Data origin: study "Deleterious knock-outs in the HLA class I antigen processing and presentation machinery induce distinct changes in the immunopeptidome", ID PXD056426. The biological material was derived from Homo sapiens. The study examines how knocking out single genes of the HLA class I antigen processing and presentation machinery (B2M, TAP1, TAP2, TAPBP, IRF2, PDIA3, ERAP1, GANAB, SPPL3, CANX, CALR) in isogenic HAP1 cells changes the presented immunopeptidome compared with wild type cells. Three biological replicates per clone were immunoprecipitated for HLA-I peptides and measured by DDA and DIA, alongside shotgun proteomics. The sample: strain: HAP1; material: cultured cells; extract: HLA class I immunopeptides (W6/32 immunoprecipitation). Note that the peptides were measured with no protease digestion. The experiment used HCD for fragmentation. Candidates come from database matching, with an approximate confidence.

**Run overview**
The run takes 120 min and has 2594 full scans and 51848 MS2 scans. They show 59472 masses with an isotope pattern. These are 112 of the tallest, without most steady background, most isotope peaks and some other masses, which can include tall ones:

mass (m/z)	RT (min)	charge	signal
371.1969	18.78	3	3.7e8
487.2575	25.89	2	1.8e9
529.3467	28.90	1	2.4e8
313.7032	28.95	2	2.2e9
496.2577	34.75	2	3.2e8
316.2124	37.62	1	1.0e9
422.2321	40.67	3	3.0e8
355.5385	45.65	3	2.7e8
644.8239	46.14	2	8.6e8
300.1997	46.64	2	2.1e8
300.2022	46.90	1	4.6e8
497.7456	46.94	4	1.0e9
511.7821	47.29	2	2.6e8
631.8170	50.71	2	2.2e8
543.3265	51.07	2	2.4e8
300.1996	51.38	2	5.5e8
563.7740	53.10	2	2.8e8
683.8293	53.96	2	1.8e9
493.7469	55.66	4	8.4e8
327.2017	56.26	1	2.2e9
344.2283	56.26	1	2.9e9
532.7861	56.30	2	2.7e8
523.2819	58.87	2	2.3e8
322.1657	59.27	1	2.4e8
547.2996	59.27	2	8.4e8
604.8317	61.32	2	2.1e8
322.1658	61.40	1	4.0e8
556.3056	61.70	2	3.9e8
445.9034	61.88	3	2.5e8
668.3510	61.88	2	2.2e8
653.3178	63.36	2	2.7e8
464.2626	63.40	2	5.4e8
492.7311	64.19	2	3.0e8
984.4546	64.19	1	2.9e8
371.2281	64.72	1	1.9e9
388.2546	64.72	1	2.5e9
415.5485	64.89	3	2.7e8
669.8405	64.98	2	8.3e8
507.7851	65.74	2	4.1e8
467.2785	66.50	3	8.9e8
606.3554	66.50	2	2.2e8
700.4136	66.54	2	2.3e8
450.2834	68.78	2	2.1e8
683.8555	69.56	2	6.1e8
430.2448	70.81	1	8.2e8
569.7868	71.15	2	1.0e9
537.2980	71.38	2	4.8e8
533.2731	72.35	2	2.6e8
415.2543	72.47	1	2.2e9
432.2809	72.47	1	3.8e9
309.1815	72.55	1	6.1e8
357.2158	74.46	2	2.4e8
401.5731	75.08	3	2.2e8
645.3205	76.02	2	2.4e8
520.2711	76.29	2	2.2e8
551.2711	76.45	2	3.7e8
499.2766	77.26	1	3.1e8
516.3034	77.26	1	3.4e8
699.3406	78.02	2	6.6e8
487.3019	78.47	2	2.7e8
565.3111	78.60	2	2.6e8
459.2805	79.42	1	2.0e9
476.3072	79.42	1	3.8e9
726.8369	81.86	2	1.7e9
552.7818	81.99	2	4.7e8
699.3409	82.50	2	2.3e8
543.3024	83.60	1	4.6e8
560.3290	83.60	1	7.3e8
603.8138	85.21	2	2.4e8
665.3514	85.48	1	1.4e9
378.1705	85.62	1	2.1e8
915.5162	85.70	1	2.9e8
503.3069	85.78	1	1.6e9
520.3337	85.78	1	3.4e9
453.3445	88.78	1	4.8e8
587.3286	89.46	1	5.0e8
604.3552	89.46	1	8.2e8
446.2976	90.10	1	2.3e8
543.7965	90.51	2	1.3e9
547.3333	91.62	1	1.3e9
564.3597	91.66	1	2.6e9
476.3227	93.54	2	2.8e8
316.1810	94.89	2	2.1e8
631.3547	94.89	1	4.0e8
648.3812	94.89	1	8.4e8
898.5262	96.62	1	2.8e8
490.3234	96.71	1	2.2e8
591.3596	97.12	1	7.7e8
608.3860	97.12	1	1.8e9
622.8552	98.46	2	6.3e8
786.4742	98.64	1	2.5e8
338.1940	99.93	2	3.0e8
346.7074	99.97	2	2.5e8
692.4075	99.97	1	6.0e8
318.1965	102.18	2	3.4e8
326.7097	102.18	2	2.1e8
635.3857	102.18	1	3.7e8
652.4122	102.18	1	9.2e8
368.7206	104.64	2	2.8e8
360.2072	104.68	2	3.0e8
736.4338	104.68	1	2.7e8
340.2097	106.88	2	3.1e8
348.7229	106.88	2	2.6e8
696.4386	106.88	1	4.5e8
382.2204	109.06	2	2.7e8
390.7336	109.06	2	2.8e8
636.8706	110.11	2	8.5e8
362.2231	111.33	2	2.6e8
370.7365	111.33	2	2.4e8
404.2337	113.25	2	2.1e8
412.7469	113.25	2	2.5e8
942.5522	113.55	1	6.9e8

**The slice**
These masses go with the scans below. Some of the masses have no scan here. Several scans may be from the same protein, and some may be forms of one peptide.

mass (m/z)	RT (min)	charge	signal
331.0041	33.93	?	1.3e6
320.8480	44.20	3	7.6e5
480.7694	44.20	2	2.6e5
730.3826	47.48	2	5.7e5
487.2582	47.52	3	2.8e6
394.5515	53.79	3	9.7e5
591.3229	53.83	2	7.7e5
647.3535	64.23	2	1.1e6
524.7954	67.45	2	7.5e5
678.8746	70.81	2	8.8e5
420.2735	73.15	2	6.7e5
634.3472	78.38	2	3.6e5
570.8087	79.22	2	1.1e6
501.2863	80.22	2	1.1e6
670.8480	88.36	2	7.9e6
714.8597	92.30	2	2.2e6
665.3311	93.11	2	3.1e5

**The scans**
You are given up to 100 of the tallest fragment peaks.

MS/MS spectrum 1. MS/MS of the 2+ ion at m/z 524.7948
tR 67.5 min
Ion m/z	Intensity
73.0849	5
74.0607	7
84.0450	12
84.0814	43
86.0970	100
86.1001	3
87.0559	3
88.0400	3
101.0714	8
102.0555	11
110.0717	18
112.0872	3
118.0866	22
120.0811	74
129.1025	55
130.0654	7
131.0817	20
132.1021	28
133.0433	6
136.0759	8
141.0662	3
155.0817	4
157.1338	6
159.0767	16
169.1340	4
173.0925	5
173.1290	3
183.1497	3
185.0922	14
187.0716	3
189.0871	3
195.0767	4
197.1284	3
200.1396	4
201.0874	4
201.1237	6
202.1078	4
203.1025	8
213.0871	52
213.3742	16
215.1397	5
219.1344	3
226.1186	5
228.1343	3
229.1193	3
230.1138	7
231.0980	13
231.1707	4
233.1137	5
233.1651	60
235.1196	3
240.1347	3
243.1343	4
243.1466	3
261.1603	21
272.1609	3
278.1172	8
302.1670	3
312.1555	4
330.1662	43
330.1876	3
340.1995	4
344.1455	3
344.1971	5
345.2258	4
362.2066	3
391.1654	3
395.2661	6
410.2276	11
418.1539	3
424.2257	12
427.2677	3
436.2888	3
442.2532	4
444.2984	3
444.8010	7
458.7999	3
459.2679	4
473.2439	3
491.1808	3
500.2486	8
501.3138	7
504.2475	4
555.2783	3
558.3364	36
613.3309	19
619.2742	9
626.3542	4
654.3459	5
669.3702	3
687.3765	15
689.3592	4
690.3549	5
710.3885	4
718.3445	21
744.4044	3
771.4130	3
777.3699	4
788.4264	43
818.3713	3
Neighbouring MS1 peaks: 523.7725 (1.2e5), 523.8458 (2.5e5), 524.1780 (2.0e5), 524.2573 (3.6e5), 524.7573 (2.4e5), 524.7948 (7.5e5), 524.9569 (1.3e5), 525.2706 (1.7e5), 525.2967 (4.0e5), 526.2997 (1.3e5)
Candidate peptides:
- FLTEGGVARV 0.99
Protein: Protocadherin-23 (DCHS2, Q6V1P9)
Peak identities: {"imm. T": 74.06, "imm. E-H2O": 84.05, "imm. L/I": 86.10, "imm. E": 102.06, "imm. R-NH3": 112.09, "y1": 118.09, "imm. F": 120.08, "internal-GVA": 228.13, "a2": 233.17, "b2-H2O": 243.15, "b2": 261.16, "y7++": 344.20, "y3": 345.23, "b3": 362.21, "y4-NH3": 427.27, "y9-H2O++": 442.25, "y4": 444.30, "b4-H2O": 473.24, "y5": 501.31, "y6": 558.34, "y7-H2O": 669.37, "y7": 687.38, "y8-NH3": 771.41, "y8": 788.43}

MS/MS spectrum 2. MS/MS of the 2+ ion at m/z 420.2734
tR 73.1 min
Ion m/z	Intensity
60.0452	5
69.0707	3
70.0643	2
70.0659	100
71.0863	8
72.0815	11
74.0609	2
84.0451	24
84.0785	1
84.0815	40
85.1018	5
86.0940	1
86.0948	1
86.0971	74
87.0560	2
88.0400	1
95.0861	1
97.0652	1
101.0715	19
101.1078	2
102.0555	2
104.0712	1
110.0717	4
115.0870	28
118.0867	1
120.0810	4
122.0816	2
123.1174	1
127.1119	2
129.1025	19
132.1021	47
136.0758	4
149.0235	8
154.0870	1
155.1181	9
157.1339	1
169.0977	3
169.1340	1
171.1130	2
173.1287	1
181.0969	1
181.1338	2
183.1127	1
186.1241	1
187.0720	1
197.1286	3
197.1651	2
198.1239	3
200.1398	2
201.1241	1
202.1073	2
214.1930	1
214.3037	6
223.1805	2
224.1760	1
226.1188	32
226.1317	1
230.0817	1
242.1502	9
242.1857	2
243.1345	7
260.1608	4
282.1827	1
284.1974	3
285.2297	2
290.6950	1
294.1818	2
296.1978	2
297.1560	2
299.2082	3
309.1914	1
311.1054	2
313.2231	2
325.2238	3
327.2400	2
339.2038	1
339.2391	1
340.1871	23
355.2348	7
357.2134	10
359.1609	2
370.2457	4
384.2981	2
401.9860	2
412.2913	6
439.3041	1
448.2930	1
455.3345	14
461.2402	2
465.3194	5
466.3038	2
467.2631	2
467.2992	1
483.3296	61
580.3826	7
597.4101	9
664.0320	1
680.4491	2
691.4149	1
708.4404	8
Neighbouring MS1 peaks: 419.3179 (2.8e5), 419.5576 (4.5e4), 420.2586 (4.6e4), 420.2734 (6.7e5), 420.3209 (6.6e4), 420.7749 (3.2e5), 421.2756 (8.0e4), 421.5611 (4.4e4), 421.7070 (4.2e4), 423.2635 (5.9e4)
Candidate peptides:
- KLGLAPQI 0.45
- KLGIAPQI 0.45
Protein: Ras GTPase-activating-like protein IQGAP1 (IQGAP1, P46940) (or a close relative)
Peak identities, taking the likeliest candidate: {"imm. P": 70.07, "imm. Q-NH3": 84.05, "imm. K-NH3": 84.08, "imm. L/I": 86.10, "imm. Q": 101.07, "a1": 101.11, "y1": 132.10, "internal-AP": 169.10, "internal-LG": 171.11, "internal-PQ-CO": 198.12, "a2": 214.19, "b2-H2O": 224.18, "internal-PQ": 226.12, "y2-H2O": 242.15, "b2": 242.19, "y2-NH3": 243.13, "y2": 260.16, "b3-NH3": 282.18, "internal-LGL": 284.20, "b6++": 290.70, "internal-APQ": 297.16, "b3": 299.21, "y3-H2O": 339.20, "y3-NH3": 340.19, "internal-LGLA": 355.23, "y3": 357.21, "a4": 384.30, "b4": 412.29, "a5": 455.33, "b5-H2O": 465.32, "b5-NH3": 466.30, "b5": 483.33, "b6": 580.38, "a7": 680.45, "b7-NH3": 691.41, "b7": 708.44}

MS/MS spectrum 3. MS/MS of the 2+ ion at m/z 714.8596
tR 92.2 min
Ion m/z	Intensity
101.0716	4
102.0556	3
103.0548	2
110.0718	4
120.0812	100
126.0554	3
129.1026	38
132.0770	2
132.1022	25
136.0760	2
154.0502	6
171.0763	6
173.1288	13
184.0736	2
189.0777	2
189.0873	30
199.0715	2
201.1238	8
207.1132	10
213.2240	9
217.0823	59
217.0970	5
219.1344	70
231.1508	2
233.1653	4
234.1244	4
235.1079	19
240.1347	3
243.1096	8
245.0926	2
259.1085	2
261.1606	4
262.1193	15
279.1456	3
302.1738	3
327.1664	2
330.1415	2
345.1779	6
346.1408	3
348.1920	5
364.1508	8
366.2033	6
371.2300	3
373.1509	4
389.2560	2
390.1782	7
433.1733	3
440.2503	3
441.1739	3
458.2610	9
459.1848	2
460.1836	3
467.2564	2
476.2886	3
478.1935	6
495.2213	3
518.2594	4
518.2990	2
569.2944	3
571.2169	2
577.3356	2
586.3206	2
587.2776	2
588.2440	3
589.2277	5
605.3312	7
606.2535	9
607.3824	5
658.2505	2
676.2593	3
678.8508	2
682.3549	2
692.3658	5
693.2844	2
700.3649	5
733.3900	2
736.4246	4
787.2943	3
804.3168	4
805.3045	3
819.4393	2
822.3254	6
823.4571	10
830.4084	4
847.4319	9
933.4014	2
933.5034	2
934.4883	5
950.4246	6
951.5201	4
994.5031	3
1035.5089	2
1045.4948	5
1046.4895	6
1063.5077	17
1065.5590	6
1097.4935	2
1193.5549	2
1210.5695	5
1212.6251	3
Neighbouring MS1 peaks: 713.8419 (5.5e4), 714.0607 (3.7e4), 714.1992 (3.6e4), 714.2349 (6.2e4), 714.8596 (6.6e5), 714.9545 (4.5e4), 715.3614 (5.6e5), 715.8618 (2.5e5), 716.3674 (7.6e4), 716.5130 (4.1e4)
Candidate peptides:
- SEFNQSEKIFSL 0.99
Protein: Zinc finger protein 426 (ZNF426, Q9BUY5)
Peak identities: {"imm. Q": 101.07, "imm. E": 102.06, "imm. F": 120.08, "y1": 132.10, "a2": 189.09, "b2-H2O": 199.07, "y2-H2O": 201.12, "internal-FS-CO": 207.11, "b2": 217.08, "internal-FS-H2O": 217.10, "y2": 219.13, "internal-IF-CO": 233.17, "internal-FN-CO": 234.12, "internal-FS": 235.11, "internal-NQ": 243.11, "internal-IF": 261.16, "internal-FN": 262.12, "internal-SEK-H2O": 327.17, "internal-NQS": 330.14, "internal-SEK": 345.18, "b3-H2O": 346.14, "y3-H2O": 348.19, "b3": 364.15, "y3": 366.20, "internal-EKI": 371.23, "internal-KIF": 389.26, "internal-FNQ": 390.18, "internal-SEKI": 458.26, "internal-NQSE": 459.18, "b4-H2O": 460.18, "y8-H2O++": 467.26, "internal-KIFS": 476.29, "b4": 478.19, "internal-EKIF": 518.30, "b5-H2O": 588.24, "b5-NH3": 589.23, "b5": 606.25, "y5": 607.38, "b6-NH3": 676.26, "b6": 693.28, "y6": 736.42, "b7-H2O": 804.32, "b7-NH3": 805.30, "b7": 822.33, "y7": 823.46, "b8-NH3": 933.40, "y8-H2O": 933.50, "y8-NH3": 934.49, "b8": 950.42, "y8": 951.52, "a9": 1035.51, "b9-H2O": 1045.49, "b9-NH3": 1046.49, "b9": 1063.51, "y9": 1065.56, "b10-NH3": 1193.55, "b10": 1210.57, "y10": 1212.63}

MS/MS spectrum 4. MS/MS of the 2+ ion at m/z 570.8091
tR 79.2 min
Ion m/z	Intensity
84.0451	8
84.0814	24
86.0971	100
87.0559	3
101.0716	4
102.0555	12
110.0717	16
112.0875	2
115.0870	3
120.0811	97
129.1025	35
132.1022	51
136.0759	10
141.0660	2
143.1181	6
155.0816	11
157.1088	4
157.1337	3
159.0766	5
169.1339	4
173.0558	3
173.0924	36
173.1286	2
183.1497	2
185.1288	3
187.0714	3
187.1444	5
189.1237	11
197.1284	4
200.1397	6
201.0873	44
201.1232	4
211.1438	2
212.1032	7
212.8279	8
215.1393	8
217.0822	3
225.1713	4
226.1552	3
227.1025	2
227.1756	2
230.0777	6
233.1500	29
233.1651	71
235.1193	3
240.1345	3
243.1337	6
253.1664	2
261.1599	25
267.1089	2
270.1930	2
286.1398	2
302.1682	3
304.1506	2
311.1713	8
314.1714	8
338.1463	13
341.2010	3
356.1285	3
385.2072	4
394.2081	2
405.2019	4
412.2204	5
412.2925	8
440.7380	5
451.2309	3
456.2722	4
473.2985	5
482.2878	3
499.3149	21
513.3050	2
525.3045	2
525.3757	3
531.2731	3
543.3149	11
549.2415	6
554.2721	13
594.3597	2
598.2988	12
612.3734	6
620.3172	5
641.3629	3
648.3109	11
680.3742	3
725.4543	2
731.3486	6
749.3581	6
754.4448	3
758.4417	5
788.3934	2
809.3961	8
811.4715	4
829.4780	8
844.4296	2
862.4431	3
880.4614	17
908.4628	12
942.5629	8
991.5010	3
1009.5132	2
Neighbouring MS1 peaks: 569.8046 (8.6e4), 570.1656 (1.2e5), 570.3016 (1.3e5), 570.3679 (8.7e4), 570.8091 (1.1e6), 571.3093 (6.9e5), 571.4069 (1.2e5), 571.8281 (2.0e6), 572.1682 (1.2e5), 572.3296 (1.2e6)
Candidate peptides:
- FLAEHPNVTL 0.99
Protein: DNA dC->dU-editing enzyme APOBEC-3F (APOBEC3F, Q8IUX4) (or a close relative)
Peak identities: {"imm. E-H2O": 84.05, "imm. L/I": 86.10, "imm. N": 87.06, "imm. E": 102.06, "imm. H": 110.07, "imm. F": 120.08, "y1": 132.10, "internal-LA-CO": 157.13, "internal-AE-CO": 173.09, "internal-VT-CO": 173.13, "internal-LA": 185.13, "internal-AE": 201.09, "internal-VT": 201.12, "internal-PN": 212.10, "y2-H2O": 215.14, "y2": 233.15, "a2": 233.17, "internal-HP": 235.12, "b2": 261.16, "internal-EH": 267.11, "internal-PNV": 311.17, "internal-LAE": 314.17, "internal-AEH": 338.15, "b7++": 405.20, "internal-PNVT": 412.22, "internal-LAEH": 451.23, "y5-H2O": 525.30, "y5": 543.31, "b5": 598.30, "y6": 680.37, "b7": 809.40, "y8-H2O": 862.44, "y8": 880.46, "b8": 908.46, "b9-H2O": 991.50, "b9": 1009.51}

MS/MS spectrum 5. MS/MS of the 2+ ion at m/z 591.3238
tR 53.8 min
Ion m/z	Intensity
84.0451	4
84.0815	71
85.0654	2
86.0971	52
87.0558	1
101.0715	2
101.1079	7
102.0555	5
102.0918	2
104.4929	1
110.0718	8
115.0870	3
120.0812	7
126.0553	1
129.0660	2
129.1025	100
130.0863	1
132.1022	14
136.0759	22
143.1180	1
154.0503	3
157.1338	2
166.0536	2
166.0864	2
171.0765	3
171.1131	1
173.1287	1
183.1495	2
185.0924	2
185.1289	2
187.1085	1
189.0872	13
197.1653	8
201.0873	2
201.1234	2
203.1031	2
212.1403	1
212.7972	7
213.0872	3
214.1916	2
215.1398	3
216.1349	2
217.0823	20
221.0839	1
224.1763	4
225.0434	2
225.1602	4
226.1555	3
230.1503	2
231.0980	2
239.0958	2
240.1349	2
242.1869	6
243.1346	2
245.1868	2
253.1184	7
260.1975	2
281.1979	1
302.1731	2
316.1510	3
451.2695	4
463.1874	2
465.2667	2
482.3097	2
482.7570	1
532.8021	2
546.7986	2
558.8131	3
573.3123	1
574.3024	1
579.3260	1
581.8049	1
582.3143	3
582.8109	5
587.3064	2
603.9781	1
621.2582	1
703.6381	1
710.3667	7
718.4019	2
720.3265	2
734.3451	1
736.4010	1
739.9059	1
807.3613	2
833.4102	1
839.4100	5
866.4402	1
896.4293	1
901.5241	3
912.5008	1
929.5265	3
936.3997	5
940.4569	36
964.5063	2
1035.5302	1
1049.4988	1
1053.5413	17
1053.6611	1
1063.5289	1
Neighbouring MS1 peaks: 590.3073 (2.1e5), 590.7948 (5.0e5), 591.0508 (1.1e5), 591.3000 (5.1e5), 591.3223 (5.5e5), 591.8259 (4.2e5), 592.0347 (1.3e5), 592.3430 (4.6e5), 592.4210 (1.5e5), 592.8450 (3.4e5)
Candidate peptides:
- KLTEMRGIYA 0.99
Protein: Breast carcinoma-amplified sequence 4 (BCAS4, Q8TDM0)
Peak identities: {"imm. E-H2O": 84.05, "imm. K-NH3": 84.08, "imm. L/I": 86.10, "a1": 101.11, "imm. E": 102.06, "imm. Y": 136.08, "a2": 214.19, "b2-H2O": 224.18, "b2-NH3": 225.16, "b2": 242.19, "y2": 253.12, "b8++": 465.27, "b9++": 546.80, "y5": 579.33, "p-H2O++": 582.31, "p-NH3++": 582.81, "y6": 710.37, "y7": 839.41, "b8-NH3": 912.50, "b8": 929.53, "y8": 940.46, "y9-H2O": 1035.53, "y9": 1053.54}
Apparently also in the isolation window: SEVM(+15.99)SKEEIL/2 at m/z 590.79, with y1 132.10, b2 217.08, y2 245.19, b3 316.15, b4 463.19, y6 718.40, b7 807.36, b8 936.40, y8 964.51

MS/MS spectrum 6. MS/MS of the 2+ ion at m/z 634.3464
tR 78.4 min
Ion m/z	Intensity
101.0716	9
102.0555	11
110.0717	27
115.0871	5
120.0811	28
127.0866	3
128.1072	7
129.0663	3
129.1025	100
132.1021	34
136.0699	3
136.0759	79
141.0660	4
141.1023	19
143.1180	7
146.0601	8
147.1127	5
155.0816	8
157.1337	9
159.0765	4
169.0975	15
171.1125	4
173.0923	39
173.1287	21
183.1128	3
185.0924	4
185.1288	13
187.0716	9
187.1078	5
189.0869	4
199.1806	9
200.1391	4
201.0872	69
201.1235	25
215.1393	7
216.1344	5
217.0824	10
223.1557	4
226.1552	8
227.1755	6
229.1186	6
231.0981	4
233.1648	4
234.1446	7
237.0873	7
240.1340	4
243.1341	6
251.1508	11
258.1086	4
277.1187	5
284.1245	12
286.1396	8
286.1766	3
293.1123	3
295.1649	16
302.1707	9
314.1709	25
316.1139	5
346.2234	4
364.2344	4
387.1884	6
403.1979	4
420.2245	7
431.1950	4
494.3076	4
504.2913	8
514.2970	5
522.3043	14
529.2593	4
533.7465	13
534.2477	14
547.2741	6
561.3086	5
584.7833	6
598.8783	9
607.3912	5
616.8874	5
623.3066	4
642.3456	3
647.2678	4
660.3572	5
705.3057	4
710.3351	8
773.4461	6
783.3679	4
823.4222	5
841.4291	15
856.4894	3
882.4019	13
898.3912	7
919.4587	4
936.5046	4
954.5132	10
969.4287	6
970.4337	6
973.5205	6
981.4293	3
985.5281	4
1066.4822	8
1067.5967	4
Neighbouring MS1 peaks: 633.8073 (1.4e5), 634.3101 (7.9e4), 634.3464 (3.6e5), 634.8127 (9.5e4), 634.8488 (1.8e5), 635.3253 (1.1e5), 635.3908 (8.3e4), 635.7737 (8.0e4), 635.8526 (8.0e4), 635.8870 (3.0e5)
Candidate peptides:
- AEILSKTTEYL 0.99
Protein: Endophilin-A3 (SH3GL3, Q99963)
Peak identities: {"imm. E": 102.06, "y1": 132.10, "imm. Y": 136.08, "a2": 173.09, "b2": 201.09, "a3": 286.18, "y2": 295.16, "b3": 314.17, "y7-H2O": 823.42, "y7": 841.43, "y8-H2O": 936.50, "y8": 954.51, "b9": 973.52, "y9": 1067.60}

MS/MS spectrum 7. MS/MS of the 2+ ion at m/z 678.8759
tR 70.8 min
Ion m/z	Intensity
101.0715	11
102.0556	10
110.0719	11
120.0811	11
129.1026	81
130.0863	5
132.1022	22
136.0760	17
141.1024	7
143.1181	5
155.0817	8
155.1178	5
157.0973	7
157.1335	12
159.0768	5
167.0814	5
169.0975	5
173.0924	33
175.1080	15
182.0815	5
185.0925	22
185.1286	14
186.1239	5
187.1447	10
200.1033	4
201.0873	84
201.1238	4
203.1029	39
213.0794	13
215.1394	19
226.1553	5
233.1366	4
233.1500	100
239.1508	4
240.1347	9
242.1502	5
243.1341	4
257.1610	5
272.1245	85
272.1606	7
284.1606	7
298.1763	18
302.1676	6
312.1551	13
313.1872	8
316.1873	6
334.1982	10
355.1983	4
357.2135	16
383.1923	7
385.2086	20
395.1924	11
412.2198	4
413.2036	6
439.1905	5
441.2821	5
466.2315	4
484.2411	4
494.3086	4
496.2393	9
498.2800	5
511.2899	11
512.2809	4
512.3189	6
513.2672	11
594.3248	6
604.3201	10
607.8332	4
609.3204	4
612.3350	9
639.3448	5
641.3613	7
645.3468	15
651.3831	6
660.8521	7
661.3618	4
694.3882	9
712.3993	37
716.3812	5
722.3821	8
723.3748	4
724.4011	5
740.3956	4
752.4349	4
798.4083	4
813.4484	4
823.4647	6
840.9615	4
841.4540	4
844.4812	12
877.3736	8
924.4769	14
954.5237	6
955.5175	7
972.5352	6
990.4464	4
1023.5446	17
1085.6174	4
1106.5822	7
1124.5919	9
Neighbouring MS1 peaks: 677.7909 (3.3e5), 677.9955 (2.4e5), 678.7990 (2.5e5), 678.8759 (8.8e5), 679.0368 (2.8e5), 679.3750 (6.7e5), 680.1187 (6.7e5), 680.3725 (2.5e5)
Candidate peptides:
- AEALQKAPDVTTL 0.99
Protein: Nicastrin (NCSTN, Q92542)
Peak identities: {"imm. Q": 101.07, "imm. E": 102.06, "y1": 132.10, "internal-AP-CO": 141.10, "internal-AL-CO": 157.13, "internal-AP": 169.10, "a2": 173.09, "internal-TT-CO": 175.11, "internal-TT-H2O": 185.09, "internal-AL": 185.13, "b2": 201.09, "internal-VT": 201.12, "internal-TT": 203.10, "y2-H2O": 215.14, "y2": 233.15, "internal-LQ": 242.15, "internal-QK": 257.16, "b3": 272.12, "internal-PDV": 312.16, "internal-ALQ": 313.19, "y3-H2O": 316.19, "y3": 334.20, "a4": 357.21, "internal-APDV": 383.19, "b4": 385.21, "internal-KAPD": 412.22, "internal-PDVT": 413.20, "internal-ALQK": 441.28, "b5-NH3": 496.24, "b10++": 512.28, "b5": 513.27, "b12-H2O++": 604.32, "b6": 641.36, "y6": 645.35, "b7-H2O": 694.39, "b7": 712.40, "y7": 716.38, "y8": 844.48, "b9": 924.48, "y9-H2O": 954.52, "y9-NH3": 955.52, "y9": 972.54, "b10": 1023.54, "y10": 1085.62, "b11-H2O": 1106.58, "b11": 1124.59}

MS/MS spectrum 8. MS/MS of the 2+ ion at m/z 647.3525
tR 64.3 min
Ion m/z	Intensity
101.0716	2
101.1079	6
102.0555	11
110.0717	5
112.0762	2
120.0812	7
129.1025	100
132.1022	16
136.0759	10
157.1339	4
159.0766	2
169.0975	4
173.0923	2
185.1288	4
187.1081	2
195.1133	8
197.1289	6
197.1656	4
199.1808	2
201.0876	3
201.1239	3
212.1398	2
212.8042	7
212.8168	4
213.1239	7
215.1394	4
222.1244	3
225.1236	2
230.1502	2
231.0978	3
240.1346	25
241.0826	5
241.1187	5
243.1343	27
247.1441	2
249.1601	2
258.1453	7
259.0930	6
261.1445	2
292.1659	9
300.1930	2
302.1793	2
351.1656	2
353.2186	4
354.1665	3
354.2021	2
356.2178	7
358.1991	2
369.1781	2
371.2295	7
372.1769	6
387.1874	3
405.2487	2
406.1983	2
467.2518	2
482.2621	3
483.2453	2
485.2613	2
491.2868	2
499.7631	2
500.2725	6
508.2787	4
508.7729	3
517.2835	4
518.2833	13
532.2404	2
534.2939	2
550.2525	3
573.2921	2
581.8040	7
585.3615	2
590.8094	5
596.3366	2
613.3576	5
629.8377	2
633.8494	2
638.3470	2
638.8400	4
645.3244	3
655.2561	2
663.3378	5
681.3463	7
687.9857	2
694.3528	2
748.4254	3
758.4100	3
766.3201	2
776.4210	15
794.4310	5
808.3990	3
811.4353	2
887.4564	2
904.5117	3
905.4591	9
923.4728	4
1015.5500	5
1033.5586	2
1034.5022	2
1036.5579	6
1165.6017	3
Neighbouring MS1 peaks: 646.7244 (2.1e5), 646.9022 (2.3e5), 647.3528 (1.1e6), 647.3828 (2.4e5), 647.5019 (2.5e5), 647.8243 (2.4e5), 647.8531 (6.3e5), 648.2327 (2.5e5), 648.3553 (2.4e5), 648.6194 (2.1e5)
Candidate peptides:
- KELELYKEEL 0.99
Protein: GTP-binding protein 10 (GTPBP10, A4D1E9)
Peak identities: {"a1": 101.11, "imm. E": 102.06, "y1": 132.10, "imm. Y": 136.08, "a2": 230.15, "internal-EE-CO": 231.10, "b2-H2O": 240.13, "internal-EE-H2O": 241.08, "b2-NH3": 241.12, "y2-H2O": 243.13, "b2": 258.15, "internal-EE": 259.09, "y2": 261.14, "internal-YK": 292.17, "b3-H2O": 353.22, "b3-NH3": 354.20, "internal-LEL": 356.22, "internal-KEE-H2O": 369.18, "b3": 371.23, "y3-H2O": 372.18, "internal-KEE": 387.19, "internal-LYK": 405.25, "internal-ELY": 406.20, "b4-H2O": 482.26, "b4-NH3": 483.25, "internal-ELEL": 485.26, "b4": 500.27, "b8-H2O++": 508.28, "b8-NH3++": 508.77, "b8++": 517.28, "y4": 518.28, "internal-ELYK": 534.29, "internal-YKEE": 550.25, "b9-NH3++": 573.29, "b9++": 581.80, "a5": 585.36, "b5": 613.36, "p-H2O++": 638.35, "p-NH3++": 638.84, "y5-H2O": 663.34, "y5": 681.35, "a6": 748.43, "b6-H2O": 758.41, "b6": 776.42, "y6": 794.43, "b7": 904.51, "y7-H2O": 905.46, "y7": 923.47, "b8-H2O": 1015.55, "b8": 1033.56, "y8": 1036.56, "y9": 1165.60}

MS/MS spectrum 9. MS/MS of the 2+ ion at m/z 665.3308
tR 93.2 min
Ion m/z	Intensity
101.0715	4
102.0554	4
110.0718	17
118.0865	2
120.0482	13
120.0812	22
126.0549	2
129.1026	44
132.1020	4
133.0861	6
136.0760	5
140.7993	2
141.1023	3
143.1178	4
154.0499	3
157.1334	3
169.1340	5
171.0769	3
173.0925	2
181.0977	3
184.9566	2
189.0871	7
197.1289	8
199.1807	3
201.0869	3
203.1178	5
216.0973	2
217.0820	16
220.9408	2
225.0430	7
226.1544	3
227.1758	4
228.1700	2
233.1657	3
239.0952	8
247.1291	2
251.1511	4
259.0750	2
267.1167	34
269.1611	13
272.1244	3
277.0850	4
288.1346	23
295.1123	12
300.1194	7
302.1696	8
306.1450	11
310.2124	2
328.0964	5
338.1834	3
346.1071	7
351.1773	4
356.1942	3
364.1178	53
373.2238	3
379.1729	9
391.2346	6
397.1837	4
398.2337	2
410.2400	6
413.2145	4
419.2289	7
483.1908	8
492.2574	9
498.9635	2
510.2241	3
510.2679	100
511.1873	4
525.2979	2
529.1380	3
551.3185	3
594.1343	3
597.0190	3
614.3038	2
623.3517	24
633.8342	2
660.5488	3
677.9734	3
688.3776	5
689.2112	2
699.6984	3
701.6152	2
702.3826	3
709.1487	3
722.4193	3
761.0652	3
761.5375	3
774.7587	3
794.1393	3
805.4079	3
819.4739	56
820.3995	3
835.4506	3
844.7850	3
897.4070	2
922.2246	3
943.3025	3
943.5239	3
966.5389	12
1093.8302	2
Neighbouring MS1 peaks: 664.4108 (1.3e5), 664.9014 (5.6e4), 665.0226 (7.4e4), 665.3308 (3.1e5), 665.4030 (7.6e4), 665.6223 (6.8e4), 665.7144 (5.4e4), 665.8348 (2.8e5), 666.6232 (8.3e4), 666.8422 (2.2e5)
Candidate peptides:
- SEM(+15.99)FPVLPGSHL 0.99
Protein: DNA polymerase epsilon catalytic subunit A (POLE, Q07864)
Peak identities: {"imm. E": 102.06, "imm. H": 110.07, "imm. F": 120.08, "y1": 132.10, "internal-PV-CO": 169.13, "a2": 189.09, "internal-PV": 197.13, "b2": 217.08, "y2-H2O": 251.15, "internal-EM(+15.99)-H2O": 259.08, "internal-M(+15.99)F-CO": 267.12, "y2": 269.16, "internal-EM(+15.99)": 277.09, "internal-M(+15.99)F": 295.11, "b3-CH4SO": 300.12, "internal-PVL": 310.21, "y3-H2O": 338.18, "b3-H2O": 346.11, "y3": 356.19, "b3": 364.12, "internal-PGSH": 379.17, "y8++": 410.24, "y4": 413.21, "a4": 483.19, "y5-H2O": 492.26, "y5": 510.27, "b4": 511.19, "internal-PVLPGS": 551.32, "y6": 623.35, "y7": 722.42, "y8": 819.47, "b7": 820.40, "y9": 966.54}

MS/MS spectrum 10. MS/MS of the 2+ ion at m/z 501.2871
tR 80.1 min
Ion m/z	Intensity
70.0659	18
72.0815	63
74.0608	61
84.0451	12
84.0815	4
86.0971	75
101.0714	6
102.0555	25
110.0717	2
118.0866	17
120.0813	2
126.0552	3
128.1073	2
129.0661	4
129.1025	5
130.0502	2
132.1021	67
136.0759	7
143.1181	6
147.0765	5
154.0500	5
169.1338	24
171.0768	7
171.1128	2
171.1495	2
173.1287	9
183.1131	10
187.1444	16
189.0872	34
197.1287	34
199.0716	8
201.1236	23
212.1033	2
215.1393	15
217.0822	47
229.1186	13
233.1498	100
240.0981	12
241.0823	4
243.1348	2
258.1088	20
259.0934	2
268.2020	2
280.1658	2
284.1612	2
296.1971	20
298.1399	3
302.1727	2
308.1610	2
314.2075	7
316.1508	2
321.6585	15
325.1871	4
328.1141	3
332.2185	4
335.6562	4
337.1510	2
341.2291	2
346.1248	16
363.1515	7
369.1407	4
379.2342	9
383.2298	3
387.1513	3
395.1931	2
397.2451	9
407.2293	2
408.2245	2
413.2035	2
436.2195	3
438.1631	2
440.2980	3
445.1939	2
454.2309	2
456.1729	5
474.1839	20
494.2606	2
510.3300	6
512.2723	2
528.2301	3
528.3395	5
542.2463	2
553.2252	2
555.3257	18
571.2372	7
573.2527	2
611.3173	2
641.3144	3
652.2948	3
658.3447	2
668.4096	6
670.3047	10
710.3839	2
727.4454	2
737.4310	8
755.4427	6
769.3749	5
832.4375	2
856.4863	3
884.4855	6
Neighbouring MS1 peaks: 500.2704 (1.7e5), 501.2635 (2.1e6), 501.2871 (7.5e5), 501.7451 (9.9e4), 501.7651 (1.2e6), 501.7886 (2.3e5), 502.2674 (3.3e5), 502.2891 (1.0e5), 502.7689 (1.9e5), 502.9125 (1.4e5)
Candidate peptides:
- RLAVDLSEV 0.85
Protein: Transformation/transcription domain-associated protein (TRRAP, Q9Y4A5)
Peak identities: {"imm. V": 72.08, "imm. E-H2O": 84.05, "imm. L/I": 86.10, "imm. E": 102.06, "y1": 118.09, "y2-H2O": 229.12, "y3-H2O": 316.15, "b3": 341.23, "b4": 440.30, "internal-DLSE": 445.19, "b5": 555.33, "b6": 668.41, "a7": 727.45, "b7-H2O": 737.43, "b7": 755.44, "a8": 856.49, "b8": 884.49}
Apparently also in the isolation window: SEEQPVVTL/2 at m/z 501.26, with y1 132.10, b2 217.08, y2 233.15, y3 332.22, b3 346.12, b4 474.18, y5 528.34, b5 571.24, b6 670.30, b7 769.37

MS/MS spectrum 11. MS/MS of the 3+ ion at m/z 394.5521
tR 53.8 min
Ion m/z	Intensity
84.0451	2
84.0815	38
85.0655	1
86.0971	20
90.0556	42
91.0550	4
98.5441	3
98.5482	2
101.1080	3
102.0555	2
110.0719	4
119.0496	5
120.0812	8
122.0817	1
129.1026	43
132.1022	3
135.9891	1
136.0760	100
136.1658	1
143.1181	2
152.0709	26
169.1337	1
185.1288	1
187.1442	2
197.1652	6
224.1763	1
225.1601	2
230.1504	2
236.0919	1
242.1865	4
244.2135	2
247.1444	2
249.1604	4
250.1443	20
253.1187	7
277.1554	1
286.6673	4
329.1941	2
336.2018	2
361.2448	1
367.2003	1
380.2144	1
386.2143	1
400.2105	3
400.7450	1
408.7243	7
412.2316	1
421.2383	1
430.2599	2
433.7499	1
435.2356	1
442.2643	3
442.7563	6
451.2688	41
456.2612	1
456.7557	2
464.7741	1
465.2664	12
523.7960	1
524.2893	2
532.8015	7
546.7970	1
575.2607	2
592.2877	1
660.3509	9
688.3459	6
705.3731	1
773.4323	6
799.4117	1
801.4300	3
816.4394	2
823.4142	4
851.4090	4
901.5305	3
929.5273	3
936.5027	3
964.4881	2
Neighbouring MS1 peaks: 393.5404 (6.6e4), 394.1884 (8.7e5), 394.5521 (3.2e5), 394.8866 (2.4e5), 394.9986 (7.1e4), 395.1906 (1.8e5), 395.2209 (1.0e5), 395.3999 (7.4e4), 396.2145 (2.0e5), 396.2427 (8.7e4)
Same neutral mass as scan 5, at another charge and at about the same time. Shared peaks include scan 5's b2, b8, b8++, b9++ and y2.
Candidate peptides:
- KLTEMRGIYA 0.99
Protein: Breast carcinoma-amplified sequence 4 (BCAS4, Q8TDM0)
Peak identities: {"imm. E-H2O": 84.05, "imm. K-NH3": 84.08, "imm. L/I": 86.10, "y1": 90.06, "a1": 101.11, "imm. E": 102.06, "imm. Y": 136.08, "b2-H2O": 224.18, "b2-NH3": 225.16, "b2": 242.19, "internal-IY-CO": 249.16, "y2": 253.12, "internal-IY": 277.16, "b6++": 380.21, "b7-NH3++": 400.21, "b7++": 408.72, "b8-H2O++": 456.26, "b8-NH3++": 456.76, "b8++": 465.27, "b9++": 546.80, "b7-NH3": 799.41, "b7": 816.44, "a8": 901.53, "b8": 929.53}

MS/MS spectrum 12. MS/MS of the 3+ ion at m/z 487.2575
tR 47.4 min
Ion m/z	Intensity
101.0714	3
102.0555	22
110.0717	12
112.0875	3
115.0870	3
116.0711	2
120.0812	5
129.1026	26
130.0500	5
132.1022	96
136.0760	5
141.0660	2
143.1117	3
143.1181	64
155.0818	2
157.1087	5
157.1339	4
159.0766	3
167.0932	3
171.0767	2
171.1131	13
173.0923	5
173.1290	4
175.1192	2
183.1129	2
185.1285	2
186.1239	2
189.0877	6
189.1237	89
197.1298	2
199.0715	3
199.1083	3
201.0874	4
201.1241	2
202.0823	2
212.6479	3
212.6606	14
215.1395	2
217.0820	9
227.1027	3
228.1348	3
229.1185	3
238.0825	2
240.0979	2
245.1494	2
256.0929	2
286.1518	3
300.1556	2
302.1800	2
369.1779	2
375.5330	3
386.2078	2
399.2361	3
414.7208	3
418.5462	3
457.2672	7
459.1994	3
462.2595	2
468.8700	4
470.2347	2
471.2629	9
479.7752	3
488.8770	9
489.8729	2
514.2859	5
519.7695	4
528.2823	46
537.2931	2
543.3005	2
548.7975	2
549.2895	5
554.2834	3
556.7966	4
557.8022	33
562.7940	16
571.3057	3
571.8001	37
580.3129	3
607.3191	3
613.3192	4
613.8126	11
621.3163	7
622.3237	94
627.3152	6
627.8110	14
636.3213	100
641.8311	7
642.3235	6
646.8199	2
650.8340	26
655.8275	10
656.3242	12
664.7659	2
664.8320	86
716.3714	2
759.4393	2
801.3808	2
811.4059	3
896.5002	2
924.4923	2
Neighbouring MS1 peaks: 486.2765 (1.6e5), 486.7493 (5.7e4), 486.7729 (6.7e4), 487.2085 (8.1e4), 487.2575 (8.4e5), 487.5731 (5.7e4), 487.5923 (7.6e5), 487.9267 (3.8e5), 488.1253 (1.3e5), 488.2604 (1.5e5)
Candidate peptides:
- REIESRGLNSEGL 0.99
Protein: N-chimaerin (CHN1, P15882)
Peak identities: {"imm. E": 102.06, "imm. R-NH3": 112.09, "y1": 132.10, "y2-H2O": 171.11, "internal-ES-CO": 189.09, "y2": 189.12, "internal-ES-H2O": 199.07, "internal-NS": 202.08, "internal-ES": 217.08, "internal-LN": 228.13, "b2": 286.15, "y3-H2O": 300.16, "b6++": 386.21, "b3": 399.24, "b7++": 414.72, "b8-H2O++": 462.26, "b8++": 471.26, "b9-NH3++": 519.77, "b4": 528.28, "b10-H2O++": 562.79, "b10++": 571.80, "b11-H2O++": 627.32, "b11-NH3++": 627.81, "b11++": 636.32, "b12-H2O++": 655.83, "b12-NH3++": 656.32, "b12++": 664.83, "b7-NH3": 811.41, "b8-NH3": 924.49}

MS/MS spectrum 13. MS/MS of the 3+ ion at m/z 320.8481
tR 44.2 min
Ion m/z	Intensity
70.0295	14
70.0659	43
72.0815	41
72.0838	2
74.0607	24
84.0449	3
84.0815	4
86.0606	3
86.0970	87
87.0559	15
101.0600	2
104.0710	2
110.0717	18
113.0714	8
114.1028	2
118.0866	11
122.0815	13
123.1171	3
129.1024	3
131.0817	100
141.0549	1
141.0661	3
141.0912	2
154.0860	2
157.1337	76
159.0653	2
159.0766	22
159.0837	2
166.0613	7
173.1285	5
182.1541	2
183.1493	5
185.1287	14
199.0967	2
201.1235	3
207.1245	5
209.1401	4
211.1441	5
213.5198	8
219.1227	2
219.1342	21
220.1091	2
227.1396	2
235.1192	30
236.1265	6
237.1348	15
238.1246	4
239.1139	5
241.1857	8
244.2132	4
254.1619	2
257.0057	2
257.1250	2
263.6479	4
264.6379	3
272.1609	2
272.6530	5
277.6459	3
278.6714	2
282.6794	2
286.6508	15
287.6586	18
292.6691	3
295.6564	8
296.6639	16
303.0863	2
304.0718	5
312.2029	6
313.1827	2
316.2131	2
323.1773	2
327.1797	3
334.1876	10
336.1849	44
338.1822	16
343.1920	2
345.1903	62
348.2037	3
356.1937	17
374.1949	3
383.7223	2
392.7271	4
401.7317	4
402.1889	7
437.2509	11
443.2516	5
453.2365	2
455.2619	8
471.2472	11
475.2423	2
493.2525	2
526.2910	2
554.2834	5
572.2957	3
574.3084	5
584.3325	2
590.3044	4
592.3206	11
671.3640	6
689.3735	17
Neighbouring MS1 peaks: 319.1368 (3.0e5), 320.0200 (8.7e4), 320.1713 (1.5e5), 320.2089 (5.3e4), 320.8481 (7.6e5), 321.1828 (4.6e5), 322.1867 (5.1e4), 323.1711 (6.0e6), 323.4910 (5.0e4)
Candidate peptides:
- SALPHVHTV 0.99
Protein: Tripeptidyl-peptidase 1 (TPP1, O14773)
Peak identities: {"imm. P": 70.07, "imm. V": 72.08, "imm. T": 74.06, "imm. L/I": 86.10, "imm. H": 110.07, "y1": 118.09, "a2": 131.08, "b2-H2O": 141.07, "internal-AL-CO": 157.13, "b2": 159.08, "internal-LP-CO": 183.15, "internal-AL": 185.13, "y2-H2O": 201.12, "internal-PH-CO": 207.12, "internal-HV-CO": 209.14, "internal-LP": 211.14, "y2": 219.13, "internal-PH": 235.12, "internal-HV": 237.13, "internal-HT": 239.11, "b3": 272.16, "y5-H2O++": 287.66, "y5++": 296.66, "internal-PHV": 334.19, "y6-H2O++": 336.18, "y3-H2O": 338.18, "y6++": 345.19, "internal-LPH": 348.20, "y3": 356.19, "internal-HVH": 374.19, "y7-H2O++": 392.73, "y7++": 401.73, "y8++": 437.25, "y4": 455.26, "internal-PHVH": 471.25, "internal-HVHT": 475.24, "internal-PHVHT": 572.30, "y5-H2O": 574.31, "y5": 592.32, "y6-H2O": 671.36, "y6": 689.37}

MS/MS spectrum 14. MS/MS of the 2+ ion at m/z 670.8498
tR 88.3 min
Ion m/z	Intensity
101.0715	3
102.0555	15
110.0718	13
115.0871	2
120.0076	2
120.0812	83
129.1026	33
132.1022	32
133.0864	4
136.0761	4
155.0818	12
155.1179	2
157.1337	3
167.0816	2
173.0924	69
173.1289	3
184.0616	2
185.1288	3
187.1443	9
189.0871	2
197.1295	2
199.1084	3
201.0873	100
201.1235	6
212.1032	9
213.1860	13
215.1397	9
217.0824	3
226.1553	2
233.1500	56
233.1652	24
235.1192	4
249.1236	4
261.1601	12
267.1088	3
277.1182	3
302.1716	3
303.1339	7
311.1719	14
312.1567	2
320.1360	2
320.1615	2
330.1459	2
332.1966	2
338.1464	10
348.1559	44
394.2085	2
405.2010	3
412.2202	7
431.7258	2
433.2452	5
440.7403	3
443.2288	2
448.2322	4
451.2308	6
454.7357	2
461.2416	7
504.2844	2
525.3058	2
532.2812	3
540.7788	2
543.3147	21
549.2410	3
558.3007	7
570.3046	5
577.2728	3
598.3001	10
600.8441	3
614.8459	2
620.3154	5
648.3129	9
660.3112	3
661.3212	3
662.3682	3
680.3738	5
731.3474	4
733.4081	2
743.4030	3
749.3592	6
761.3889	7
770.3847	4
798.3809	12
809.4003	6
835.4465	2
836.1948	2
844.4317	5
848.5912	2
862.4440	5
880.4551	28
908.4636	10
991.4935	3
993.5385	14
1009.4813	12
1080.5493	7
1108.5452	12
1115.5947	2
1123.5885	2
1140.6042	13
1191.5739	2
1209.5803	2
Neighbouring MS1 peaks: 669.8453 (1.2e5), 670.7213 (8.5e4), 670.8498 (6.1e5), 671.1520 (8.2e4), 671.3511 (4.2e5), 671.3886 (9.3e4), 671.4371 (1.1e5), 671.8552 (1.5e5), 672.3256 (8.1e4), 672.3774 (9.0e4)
Against scan 4, the neutral mass is about 200.08 Da heavier. The peaks in common include that scan's y1, y2, y5, y6 and y8. Shifted by that mass: that scan's b2 to 461.24 (b4 here), b5 to 798.38 (b7 here), b7 to 1009.48 (b9 here), b8 to 1108.55 (b10 here).
Candidate peptides:
- AEFLAEHPNVTL 0.99
Protein: DNA dC->dU-editing enzyme APOBEC-3F (APOBEC3F, Q8IUX4)
Peak identities: {"imm. E": 102.06, "imm. H": 110.07, "imm. F": 120.08, "y1": 132.10, "internal-LA-CO": 157.13, "a2": 173.09, "internal-VT-CO": 173.13, "internal-LA": 185.13, "b2": 201.09, "internal-VT": 201.12, "internal-PN": 212.10, "y2-H2O": 215.14, "y2": 233.15, "internal-FL-CO": 233.17, "internal-HP": 235.12, "internal-EF-CO": 249.12, "internal-FL": 261.16, "internal-EH": 267.11, "internal-EF": 277.12, "internal-PNV": 311.17, "internal-AEH-H2O": 320.14, "a3": 320.16, "b3-H2O": 330.15, "internal-FLA": 332.20, "internal-AEH": 338.15, "b3": 348.16, "internal-PNVT": 412.22, "y8-H2O++": 431.73, "a4": 433.25, "b4-H2O": 443.23, "internal-HPNV": 448.23, "internal-LAEH": 451.23, "b4": 461.24, "a5": 504.28, "y5-H2O": 525.31, "b5": 532.28, "y5": 543.31, "b6": 661.32, "y6-H2O": 662.37, "y6": 680.37, "a7": 770.38, "b7": 798.38, "y8-H2O": 862.44, "y8": 880.46, "y9": 993.54, "b9": 1009.48, "a10": 1080.55, "b10": 1108.55, "y10-NH3": 1123.59, "y10": 1140.60, "b11-H2O": 1191.57}

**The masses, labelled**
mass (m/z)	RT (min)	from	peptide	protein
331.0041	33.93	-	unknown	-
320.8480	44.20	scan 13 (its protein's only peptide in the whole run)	SALPHVHTV	TPP1 (rests on one peptide)
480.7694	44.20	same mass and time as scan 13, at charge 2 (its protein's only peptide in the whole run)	SALPHVHTV	TPP1 (rests on one peptide)
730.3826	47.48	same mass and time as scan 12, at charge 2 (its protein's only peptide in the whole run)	REIESRGLNSEGL	CHN1 (rests on one peptide)
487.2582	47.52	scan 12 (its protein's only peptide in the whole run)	REIESRGLNSEGL	CHN1 (rests on one peptide)
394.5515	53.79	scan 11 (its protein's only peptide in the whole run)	KLTEMRGIYA	BCAS4 (rests on one peptide)
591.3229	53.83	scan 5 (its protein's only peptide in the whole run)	KLTEMRGIYA	BCAS4 (rests on one peptide)
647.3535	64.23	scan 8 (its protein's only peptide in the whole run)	KELELYKEEL	GTPBP10 (rests on one peptide)
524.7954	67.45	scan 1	FLTEGGVARV	DCHS2
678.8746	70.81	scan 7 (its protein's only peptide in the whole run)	AEALQKAPDVTTL	NCSTN (rests on one peptide)
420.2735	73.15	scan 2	KLGLAPQI (I or L uncertain)	IQGAP1 (or a close relative)
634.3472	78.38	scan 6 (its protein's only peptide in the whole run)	AEILSKTTEYL	SH3GL3 (rests on one peptide)
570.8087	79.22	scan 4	FLAEHPNVTL	APOBEC3F (or a close relative)
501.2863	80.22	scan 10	RLAVDLSEV	TRRAP
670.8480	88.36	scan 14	AEFLAEHPNVTL	APOBEC3F
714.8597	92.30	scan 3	SEFNQSEKIFSL	ZNF426
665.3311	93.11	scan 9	SEM(+15.99)FPVLPGSHL	POLE

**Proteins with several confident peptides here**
- Scans 4 and 14: 2 peptides of DNA dC->dU-editing enzyme APOBEC-3F (APOBEC3F, Q8IUX4). These scans cover residues 104-115 of its 373 residues. 1 of the peptides could also come from a close relative.